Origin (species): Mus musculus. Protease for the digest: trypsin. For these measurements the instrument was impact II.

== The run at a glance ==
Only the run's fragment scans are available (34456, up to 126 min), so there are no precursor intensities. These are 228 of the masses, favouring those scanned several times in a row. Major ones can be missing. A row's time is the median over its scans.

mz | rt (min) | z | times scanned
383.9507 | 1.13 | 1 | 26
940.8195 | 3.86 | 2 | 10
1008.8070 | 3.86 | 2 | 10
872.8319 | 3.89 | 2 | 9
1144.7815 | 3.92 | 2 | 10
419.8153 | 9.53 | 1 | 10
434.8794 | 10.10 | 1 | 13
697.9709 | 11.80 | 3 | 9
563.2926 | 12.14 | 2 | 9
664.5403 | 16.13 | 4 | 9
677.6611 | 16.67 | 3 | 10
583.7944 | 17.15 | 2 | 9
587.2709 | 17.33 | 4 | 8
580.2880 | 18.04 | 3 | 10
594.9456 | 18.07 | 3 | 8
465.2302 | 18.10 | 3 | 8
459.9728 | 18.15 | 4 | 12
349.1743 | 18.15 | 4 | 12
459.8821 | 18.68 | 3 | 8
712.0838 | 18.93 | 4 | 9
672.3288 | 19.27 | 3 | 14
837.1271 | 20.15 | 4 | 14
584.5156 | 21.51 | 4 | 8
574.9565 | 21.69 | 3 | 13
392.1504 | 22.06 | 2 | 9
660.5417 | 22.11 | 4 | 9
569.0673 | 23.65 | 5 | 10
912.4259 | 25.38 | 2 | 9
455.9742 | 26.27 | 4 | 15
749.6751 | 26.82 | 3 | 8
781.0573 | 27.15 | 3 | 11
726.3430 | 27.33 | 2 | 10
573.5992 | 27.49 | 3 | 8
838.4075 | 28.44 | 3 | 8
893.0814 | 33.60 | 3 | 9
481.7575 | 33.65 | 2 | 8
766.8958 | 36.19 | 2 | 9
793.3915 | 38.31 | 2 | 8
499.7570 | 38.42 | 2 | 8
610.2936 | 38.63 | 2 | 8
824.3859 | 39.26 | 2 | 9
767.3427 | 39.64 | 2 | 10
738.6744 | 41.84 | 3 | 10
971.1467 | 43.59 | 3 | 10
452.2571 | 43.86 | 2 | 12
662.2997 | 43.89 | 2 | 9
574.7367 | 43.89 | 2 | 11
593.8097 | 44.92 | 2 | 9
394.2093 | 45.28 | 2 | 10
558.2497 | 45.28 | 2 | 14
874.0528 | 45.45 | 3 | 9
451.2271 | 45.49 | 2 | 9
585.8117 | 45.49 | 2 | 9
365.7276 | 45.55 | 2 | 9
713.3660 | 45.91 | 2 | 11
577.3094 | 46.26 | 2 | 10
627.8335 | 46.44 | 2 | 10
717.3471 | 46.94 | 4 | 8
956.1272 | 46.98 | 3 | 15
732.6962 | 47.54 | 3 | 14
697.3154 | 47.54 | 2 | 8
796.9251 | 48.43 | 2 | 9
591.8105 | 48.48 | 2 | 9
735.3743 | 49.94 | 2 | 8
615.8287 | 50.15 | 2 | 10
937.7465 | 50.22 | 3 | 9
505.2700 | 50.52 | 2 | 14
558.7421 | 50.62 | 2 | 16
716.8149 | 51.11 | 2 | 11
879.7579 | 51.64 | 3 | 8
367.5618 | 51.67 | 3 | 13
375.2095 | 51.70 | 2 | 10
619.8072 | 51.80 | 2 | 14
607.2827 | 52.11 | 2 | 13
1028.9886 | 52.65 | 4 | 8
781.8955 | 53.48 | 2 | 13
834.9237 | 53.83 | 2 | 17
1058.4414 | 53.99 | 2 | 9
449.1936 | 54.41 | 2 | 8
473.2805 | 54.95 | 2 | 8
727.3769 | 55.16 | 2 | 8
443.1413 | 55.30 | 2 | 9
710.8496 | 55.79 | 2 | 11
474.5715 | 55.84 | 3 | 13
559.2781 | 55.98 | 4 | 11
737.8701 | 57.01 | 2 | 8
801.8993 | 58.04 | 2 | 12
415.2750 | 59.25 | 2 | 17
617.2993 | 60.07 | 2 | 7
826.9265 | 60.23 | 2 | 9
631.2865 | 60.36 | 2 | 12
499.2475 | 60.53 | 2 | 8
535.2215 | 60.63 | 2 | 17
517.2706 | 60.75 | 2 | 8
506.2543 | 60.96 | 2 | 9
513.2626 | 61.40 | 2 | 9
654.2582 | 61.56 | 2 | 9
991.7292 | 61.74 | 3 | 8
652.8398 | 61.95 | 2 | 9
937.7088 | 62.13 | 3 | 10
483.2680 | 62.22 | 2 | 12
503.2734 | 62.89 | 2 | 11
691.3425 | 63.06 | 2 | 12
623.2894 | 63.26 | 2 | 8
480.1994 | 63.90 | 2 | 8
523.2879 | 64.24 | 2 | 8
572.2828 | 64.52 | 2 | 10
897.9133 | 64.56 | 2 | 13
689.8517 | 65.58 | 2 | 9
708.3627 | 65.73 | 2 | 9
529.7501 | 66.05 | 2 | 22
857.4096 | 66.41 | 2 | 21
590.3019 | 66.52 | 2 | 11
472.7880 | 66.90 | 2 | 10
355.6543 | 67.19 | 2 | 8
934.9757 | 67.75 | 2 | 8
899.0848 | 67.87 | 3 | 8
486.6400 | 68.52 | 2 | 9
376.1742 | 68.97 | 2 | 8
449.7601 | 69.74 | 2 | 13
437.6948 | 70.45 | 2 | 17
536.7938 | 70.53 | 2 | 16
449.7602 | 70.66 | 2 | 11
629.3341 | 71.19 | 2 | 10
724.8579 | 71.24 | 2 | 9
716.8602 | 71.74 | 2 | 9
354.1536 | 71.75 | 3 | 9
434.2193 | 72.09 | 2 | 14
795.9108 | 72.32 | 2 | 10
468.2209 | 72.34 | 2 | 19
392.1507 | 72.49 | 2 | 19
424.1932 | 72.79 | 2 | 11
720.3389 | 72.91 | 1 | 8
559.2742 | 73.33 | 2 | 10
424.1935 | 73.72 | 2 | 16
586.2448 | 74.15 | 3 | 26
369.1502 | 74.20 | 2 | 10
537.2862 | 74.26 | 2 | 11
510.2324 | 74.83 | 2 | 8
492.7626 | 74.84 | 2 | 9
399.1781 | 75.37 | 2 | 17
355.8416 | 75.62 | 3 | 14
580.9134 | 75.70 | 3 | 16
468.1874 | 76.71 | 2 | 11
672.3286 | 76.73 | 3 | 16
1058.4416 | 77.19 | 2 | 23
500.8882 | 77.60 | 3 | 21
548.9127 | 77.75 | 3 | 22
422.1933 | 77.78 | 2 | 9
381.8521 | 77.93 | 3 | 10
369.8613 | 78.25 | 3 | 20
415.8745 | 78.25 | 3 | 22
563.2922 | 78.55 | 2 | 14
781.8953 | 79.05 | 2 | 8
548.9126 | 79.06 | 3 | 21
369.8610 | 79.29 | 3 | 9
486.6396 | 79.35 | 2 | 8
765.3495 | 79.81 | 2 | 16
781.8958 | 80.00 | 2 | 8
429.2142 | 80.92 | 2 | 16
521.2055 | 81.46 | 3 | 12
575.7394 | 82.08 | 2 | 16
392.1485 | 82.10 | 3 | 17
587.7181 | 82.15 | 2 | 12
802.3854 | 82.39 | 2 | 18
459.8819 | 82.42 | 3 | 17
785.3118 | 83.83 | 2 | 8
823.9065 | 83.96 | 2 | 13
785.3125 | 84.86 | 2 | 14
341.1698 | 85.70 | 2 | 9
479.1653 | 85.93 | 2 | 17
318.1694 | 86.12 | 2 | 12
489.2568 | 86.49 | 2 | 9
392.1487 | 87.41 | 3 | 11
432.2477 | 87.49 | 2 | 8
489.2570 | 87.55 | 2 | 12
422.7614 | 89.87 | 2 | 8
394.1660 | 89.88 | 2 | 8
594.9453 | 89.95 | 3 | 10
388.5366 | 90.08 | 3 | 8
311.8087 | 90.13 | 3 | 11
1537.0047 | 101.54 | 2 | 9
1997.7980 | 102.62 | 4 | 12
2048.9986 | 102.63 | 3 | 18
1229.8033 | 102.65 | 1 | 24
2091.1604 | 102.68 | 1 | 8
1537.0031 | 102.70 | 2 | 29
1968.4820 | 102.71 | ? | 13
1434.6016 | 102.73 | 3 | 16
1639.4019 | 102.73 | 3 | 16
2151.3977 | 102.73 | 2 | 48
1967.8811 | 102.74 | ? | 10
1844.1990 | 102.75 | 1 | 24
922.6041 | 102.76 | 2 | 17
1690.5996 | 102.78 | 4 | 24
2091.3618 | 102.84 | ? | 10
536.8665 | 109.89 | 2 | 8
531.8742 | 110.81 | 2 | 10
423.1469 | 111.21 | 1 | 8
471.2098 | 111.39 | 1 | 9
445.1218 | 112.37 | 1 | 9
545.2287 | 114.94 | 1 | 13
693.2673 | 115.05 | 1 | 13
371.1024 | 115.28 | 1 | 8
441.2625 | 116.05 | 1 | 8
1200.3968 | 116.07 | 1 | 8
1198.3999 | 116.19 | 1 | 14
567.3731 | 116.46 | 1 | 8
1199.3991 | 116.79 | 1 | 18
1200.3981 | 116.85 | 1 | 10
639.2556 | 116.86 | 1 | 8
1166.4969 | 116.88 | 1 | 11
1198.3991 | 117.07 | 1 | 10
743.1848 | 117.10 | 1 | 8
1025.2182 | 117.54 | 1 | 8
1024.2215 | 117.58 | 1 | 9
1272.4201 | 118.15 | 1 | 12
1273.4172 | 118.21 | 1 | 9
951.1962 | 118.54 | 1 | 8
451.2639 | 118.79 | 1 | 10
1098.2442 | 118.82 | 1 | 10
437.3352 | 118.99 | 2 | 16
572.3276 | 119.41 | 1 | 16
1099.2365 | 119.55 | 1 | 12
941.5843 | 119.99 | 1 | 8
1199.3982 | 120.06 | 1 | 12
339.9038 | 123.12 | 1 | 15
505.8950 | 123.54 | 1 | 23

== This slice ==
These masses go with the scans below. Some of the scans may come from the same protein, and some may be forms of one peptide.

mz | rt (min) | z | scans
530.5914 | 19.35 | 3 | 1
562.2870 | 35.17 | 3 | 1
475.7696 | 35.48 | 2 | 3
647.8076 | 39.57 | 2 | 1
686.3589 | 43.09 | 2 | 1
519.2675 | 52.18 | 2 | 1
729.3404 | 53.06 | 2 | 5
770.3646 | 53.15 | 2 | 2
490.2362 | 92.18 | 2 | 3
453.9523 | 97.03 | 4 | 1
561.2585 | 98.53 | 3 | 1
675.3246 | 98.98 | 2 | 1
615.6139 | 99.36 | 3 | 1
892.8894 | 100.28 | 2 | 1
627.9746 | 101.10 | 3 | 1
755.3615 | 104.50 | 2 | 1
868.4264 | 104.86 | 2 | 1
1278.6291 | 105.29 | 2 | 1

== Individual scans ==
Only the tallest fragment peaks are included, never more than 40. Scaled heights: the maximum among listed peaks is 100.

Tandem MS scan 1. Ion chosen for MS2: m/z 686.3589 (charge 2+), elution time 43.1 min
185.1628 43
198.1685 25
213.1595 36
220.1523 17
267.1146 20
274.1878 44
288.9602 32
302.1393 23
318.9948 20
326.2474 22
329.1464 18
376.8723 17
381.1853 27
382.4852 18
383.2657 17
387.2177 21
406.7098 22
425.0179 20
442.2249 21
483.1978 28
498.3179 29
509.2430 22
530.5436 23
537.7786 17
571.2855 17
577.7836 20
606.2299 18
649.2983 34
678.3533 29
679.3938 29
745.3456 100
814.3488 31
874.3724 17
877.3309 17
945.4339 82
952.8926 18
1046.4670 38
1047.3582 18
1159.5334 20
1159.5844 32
ID: IVLTAEPSGDDVR 0.70
Ion assignments:
274.1878 y2+
745.3456 y7+
945.4339 y9+
1046.4670 y10+
213.1595 b2+
326.2474 b3+
571.2855 y11-H2O++
185.1628 a2+

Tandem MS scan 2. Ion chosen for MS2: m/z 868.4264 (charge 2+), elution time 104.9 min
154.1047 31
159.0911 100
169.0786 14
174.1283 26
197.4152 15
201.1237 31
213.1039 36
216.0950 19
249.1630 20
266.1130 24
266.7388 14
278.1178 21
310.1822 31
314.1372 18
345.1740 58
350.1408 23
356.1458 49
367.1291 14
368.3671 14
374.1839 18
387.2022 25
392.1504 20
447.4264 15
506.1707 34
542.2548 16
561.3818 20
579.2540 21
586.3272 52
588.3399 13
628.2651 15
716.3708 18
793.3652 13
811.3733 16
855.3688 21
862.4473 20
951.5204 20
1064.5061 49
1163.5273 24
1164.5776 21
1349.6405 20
ID: SLWWVSDFEYLYK 0.98
Ion assignments:
310.1822 y2+
586.3272 y4+
862.4473 y6+
1064.5061 y8+
1349.6405 y10+
201.1237 b2+
387.2022 b3+
392.1504 internal-DFE
159.0911 immonium W

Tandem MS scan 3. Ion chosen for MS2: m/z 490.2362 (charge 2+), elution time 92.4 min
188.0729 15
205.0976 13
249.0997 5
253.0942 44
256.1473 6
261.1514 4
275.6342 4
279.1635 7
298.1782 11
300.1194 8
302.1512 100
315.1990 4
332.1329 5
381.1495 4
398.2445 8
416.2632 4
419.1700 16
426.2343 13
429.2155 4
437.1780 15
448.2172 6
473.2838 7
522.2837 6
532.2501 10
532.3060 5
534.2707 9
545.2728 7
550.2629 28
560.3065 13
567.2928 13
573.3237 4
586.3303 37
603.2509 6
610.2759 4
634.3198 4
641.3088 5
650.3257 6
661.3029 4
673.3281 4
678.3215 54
ID: HDPSLQPW 0.98
Ion assignments:
205.0976 y1+
302.1512 y2+
253.0942 b2+
437.1780 b4+
550.2629 b5+
275.6342 b5++
678.3215 b6+
332.1329 b3-H2O+
419.1700 b4-H2O+
532.2501 b5-H2O+
650.3257 a6+
298.1782 internal-PSL
300.1194 internal-DPS
426.2343 internal-PSLQ

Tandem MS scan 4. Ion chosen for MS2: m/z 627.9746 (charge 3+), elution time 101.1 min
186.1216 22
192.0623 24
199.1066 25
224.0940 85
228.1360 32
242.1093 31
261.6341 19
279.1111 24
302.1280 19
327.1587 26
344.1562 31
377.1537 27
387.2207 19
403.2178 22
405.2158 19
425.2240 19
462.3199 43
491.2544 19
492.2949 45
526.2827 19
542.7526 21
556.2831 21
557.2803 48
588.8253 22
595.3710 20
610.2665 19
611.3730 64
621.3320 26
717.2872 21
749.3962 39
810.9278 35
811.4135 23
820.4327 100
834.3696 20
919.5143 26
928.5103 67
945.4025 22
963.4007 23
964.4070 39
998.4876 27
ID: HQILEQAVEDYAETVH 0.85
Ion assignments:
556.2831 y5+
834.3696 y7+
963.4007 y8+
492.2949 b4+
621.3320 b5+
749.3962 b6+
820.4327 b7+
919.5143 b8+
945.4025 y8-H2O+

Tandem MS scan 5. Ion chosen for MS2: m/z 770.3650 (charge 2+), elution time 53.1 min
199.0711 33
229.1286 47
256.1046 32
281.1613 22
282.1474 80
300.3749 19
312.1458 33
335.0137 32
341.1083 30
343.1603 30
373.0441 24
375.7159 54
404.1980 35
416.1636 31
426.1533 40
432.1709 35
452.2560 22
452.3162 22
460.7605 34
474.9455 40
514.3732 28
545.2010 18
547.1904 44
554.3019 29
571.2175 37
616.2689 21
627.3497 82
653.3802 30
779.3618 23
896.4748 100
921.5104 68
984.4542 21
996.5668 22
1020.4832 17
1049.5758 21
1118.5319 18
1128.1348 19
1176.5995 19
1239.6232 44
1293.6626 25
ID: unidentified

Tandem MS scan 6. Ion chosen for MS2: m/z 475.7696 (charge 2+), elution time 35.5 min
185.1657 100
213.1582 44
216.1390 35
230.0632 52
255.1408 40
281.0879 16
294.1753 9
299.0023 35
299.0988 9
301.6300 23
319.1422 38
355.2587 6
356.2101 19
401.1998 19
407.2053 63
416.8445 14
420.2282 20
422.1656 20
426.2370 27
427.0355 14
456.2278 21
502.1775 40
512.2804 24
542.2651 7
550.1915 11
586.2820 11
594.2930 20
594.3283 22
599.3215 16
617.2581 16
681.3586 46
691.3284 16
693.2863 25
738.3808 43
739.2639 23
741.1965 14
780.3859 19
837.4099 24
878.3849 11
ID: VLGSGSGVFK 0.85
Ion assignments:
594.3283 y6+
681.3586 y7+
738.3808 y8+
426.2370 y9++
213.1582 b2+
185.1657 a2+

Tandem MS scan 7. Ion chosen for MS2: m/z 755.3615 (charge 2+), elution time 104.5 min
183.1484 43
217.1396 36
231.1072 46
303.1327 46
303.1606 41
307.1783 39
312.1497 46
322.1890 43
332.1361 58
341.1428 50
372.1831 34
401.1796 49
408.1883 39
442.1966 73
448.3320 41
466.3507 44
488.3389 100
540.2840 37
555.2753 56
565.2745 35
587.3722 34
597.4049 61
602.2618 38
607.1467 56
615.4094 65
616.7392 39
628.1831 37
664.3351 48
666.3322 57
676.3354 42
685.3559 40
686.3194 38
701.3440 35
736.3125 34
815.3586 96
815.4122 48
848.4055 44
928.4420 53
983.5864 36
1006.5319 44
ID: TPDQIMELFDSIT 0.75
Ion assignments:
442.1966 b4+
555.2753 b5+
686.3194 b6+
815.3586 b7+
928.4420 b8+

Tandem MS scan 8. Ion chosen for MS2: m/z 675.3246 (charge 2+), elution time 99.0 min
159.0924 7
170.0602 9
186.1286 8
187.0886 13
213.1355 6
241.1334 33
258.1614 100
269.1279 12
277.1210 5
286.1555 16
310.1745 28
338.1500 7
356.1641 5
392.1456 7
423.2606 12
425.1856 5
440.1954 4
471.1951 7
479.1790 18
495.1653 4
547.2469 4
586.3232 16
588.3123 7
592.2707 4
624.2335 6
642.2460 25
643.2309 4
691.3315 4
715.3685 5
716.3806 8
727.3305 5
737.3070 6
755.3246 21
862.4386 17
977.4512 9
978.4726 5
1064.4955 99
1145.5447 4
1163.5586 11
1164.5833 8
Relative to scan 2, this peptide measures about 386.20 Da lighter. Shared peaks include that scan's y2+, y4+, y6+ and y8+.
ID: WVSDFEYLYK 0.99
Ion assignments:
310.1745 y2+
423.2606 y3+
586.3232 y4+
715.3685 y5+
862.4386 y6+
977.4512 y7+
1064.4955 y8+
1163.5586 y9+
286.1555 b2+
1145.5447 y9-H2O+
258.1614 a2+
277.1210 internal-FE
392.1456 internal-DFE
479.1790 internal-SDFE
159.0924 immonium W

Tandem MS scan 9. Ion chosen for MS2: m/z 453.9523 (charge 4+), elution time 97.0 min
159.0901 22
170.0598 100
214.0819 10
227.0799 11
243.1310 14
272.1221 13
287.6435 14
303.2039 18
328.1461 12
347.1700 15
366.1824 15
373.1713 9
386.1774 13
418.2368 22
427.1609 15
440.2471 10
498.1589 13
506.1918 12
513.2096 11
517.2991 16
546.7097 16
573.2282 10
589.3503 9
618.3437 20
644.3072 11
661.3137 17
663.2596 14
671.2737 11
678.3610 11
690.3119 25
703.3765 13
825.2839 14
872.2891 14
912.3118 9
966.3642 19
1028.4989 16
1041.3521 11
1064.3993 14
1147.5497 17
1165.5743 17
ID: WGSSDDHGSEHTVDGVK 0.90
Ion assignments:
303.2039 y3+
418.2368 y4+
517.2991 y5+
618.3437 y6+
1028.4989 y10+
1165.5743 y11+
1147.5497 y11-H2O+
373.1713 internal-TVDG
159.0901 immonium W

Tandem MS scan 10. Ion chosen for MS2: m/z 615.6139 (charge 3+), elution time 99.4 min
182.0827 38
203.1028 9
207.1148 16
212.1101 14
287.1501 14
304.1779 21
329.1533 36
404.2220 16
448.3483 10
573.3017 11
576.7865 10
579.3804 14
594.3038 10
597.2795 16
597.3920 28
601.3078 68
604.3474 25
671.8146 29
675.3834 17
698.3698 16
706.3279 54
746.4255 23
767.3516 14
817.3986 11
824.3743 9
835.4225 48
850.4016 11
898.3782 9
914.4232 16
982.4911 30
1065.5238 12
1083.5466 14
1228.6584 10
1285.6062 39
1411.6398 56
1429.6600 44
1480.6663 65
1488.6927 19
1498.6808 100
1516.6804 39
ID: FRPAEPHFTSDGSSFY 0.99
Ion assignments:
182.0827 y1+
329.1533 y2+
304.1779 b2+
601.3078 b5+
698.3698 b6+
835.4225 b7+
982.4911 b8+
1083.5466 b9+
1285.6062 b11+
671.8146 b12++
1429.6600 b13+
1516.6804 b14+
287.1501 b2-NH3+
817.3986 b7-H2O+
1065.5238 b9-H2O+
576.7865 b10-H2O++
1411.6398 b13-H2O+
706.3279 b13-H2O++
1498.6808 b14-H2O+
1488.6927 a14+

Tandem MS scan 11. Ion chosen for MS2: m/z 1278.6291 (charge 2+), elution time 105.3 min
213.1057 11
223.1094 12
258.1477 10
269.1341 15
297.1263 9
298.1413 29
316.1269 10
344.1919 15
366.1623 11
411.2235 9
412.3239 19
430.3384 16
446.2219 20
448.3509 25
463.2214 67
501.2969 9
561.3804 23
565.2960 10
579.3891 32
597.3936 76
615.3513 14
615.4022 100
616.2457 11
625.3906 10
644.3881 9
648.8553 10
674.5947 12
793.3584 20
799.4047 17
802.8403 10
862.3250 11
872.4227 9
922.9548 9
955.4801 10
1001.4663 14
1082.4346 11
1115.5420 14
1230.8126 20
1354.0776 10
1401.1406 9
ID: AADEDELKEIAFDSSLVFIPAEF 0.60
Ion assignments:
366.1623 y3+
463.2214 y4+
802.8403 b15-NH3++

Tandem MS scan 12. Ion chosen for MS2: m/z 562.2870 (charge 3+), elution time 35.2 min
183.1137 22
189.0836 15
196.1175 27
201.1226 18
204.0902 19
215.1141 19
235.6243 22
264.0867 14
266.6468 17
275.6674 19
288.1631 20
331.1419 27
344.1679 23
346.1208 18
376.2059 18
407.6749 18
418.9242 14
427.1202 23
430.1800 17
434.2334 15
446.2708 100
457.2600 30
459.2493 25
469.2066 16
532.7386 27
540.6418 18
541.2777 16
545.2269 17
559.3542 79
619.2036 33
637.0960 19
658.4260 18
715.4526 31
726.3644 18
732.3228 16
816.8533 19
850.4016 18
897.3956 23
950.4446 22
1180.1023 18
ID: LNSHM[Oxidation]DQQGVISAIR 0.85
Ion assignments:
446.2708 y4+
559.3542 y5+
658.4260 y6+
715.4526 y7+

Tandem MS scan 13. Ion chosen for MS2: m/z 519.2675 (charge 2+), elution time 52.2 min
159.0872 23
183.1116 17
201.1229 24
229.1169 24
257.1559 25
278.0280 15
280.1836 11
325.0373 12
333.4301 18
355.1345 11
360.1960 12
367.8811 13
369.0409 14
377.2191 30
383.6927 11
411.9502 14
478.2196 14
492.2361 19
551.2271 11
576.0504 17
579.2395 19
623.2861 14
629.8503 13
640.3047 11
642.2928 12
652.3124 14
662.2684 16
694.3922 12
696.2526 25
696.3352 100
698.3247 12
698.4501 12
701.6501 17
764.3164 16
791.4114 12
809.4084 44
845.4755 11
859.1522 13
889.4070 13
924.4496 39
ID: LDIGFDTTR 0.99
Ion assignments:
377.2191 y3+
492.2361 y4+
696.3352 y6+
809.4084 y7+
924.4496 y8+
229.1169 b2+
791.4114 y7-H2O+
201.1229 a2+

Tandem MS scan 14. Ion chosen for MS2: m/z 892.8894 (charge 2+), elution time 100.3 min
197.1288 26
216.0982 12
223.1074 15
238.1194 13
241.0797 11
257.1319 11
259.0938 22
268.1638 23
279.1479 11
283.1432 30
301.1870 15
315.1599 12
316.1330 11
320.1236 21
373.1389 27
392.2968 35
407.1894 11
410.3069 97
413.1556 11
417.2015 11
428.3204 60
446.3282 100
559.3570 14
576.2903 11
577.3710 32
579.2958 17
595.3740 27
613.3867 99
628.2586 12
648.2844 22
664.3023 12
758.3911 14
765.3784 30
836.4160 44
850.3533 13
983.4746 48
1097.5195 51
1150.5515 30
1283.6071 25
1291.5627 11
ID: GGEEEWNFAWEQFR 0.99
Ion assignments:
579.2958 y4+
765.3784 y5+
836.4160 y6+
983.4746 y7+
1097.5195 y8+
1283.6071 y9+
373.1389 b4+
216.0982 a3+

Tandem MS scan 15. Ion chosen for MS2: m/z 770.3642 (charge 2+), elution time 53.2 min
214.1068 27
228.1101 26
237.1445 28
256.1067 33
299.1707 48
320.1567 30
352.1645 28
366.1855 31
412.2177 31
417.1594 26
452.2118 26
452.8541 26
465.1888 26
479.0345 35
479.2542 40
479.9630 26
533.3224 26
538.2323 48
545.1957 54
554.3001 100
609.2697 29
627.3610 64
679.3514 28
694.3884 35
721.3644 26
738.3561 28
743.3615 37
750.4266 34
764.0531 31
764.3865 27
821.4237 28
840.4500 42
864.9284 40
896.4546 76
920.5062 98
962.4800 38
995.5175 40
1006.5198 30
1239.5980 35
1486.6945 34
ID: NWDEVGPDPNQLR 0.90
Ion assignments:
627.3610 y5+
896.4546 y8+
995.5175 y9+
1239.5980 y11+
545.1957 b4+
821.4237 y7-H2O+

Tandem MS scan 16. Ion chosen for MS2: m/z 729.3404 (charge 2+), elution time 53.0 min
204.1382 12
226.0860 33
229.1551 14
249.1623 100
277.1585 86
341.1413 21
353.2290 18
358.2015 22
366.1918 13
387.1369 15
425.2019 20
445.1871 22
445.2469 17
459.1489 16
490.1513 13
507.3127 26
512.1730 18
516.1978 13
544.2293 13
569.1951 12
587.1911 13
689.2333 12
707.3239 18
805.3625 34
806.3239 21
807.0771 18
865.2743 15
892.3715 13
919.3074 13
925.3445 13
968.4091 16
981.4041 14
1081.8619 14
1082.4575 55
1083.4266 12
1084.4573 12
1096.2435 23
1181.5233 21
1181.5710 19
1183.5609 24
ID: YLVNYDENNWK 0.85
Ion assignments:
805.3625 y6+
968.4091 y7+
1082.4575 y8+
1181.5233 y9+
277.1585 b2+
249.1623 a2+

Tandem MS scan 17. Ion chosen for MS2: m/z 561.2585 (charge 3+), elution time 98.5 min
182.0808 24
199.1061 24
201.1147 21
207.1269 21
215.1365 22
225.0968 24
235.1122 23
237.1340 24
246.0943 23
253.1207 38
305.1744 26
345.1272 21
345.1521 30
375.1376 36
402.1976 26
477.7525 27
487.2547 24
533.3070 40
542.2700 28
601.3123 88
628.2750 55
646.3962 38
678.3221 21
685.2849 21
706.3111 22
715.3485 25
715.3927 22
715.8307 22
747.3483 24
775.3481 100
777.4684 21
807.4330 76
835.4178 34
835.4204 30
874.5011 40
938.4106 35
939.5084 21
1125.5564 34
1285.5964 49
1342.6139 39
Against scan 10, the neutral mass is about 163.07 Da lighter. Recurring here: scan 10's b5+, b7+ and b11+.
ID: FRPAEPHFTSDGSSF 0.99
Ion assignments:
253.1207 y2+
201.1147 b3++
601.3123 b5+
835.4204 b7+
542.2700 b9++
1285.5964 b11+
1342.6139 b12+
235.1122 y2-H2O+
706.3111 b13-H2O++

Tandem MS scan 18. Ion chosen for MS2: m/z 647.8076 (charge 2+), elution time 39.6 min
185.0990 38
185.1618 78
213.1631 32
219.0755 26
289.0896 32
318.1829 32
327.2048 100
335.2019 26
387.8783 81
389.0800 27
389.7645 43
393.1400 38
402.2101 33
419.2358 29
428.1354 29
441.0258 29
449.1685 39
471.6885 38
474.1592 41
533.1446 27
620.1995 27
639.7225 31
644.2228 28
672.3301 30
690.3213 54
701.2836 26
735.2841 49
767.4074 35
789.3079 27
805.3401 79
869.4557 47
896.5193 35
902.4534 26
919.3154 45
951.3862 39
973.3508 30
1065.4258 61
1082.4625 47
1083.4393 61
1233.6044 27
ID: LVNYDENNWK 0.75
Ion assignments:
690.3213 y5+
805.3401 y6+
1082.4625 y8+
213.1631 b2+
327.2048 b3+
951.3862 y7-NH3+
1065.4258 y8-NH3+
185.1618 a2+
393.1400 internal-NYD

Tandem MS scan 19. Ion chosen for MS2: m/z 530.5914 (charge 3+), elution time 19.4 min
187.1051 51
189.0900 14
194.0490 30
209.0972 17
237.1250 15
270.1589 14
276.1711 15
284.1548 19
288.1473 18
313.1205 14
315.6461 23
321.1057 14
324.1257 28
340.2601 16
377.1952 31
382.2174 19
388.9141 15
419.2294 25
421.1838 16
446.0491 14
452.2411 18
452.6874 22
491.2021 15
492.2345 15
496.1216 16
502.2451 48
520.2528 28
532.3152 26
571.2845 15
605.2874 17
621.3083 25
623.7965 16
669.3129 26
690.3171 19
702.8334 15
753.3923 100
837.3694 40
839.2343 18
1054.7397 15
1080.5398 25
ID: EGHPVTSEPSRPEPA 0.85
Ion assignments:
187.1051 y2+
753.3923 y7+
377.1952 y7++
324.1257 b3+
421.1838 b4+
520.2528 b5+
621.3083 b6+
837.3694 b8+
502.2451 b5-H2O+
690.3171 b7-H2O+

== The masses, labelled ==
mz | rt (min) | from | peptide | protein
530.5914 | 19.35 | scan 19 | EGHPVTSEPSRPEPA | Tst
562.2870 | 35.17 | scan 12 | LNSHM[Oxidation]DQQGVISAIR | Col6a3
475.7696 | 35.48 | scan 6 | VLGSGSGVFK | Dpp4
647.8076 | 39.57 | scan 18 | LVNYDENNWK (uncertain) | Anpep, if the peptide is right
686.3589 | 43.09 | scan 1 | IVLTAEPSGDDVR (uncertain) | Col6a3, if the peptide is right
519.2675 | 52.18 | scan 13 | LDIGFDTTR | Col6a3
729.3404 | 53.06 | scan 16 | YLVNYDENNWK | Anpep
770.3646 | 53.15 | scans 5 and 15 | NWDEVGPDPNQLR | Hgd
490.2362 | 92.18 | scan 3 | HDPSLQPW | Ca3
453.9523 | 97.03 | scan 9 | WGSSDDHGSEHTVDGVK | Ca3
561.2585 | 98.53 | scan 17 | FRPAEPHFTSDGSSF | Dpp4
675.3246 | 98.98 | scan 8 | WVSDFEYLYK | Dpp4
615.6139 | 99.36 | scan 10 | FRPAEPHFTSDGSSFY | Dpp4
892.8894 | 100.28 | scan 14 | GGEEEWNFAWEQFR | Anpep
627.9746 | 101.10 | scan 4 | HQILEQAVEDYAETVH | Sptbn1
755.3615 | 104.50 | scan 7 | TPDQIMELFDSIT (uncertain) | Anpep, if the peptide is right
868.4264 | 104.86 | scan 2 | SLWWVSDFEYLYK | Dpp4
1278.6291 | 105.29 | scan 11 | AADEDELKEIAFDSSLVFIPAEF (uncertain) | Col6a3, if the peptide is right

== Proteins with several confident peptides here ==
- Scans 2, 6, 8, 10 and 17: 5 peptides of Dipeptidyl peptidase 4 (Dpp4, P28843). These scans cover residues 57-69, 351-366 and 633-642 of its 760 residues.
- Scans 3 and 9: 2 peptides of Carbonic anhydrase 3 (Ca3, P16015). These scans cover residues 40-47 and 97-113 of its 260 residues.
- Scans 12 and 13: 2 peptides of Collagen alpha-3(VI) chain (Col6a3, E9PWQ3). These scans cover residues 1079-1093 and 1259-1267 of its 3284 residues. Scans 1 and 11 may belong here too.
- Scans 14 and 16: 2 peptides of Aminopeptidase N (Anpep, P97449). These scans cover residues 629-639 and 803-816 of its 966 residues. Scans 7 and 18 may belong here too.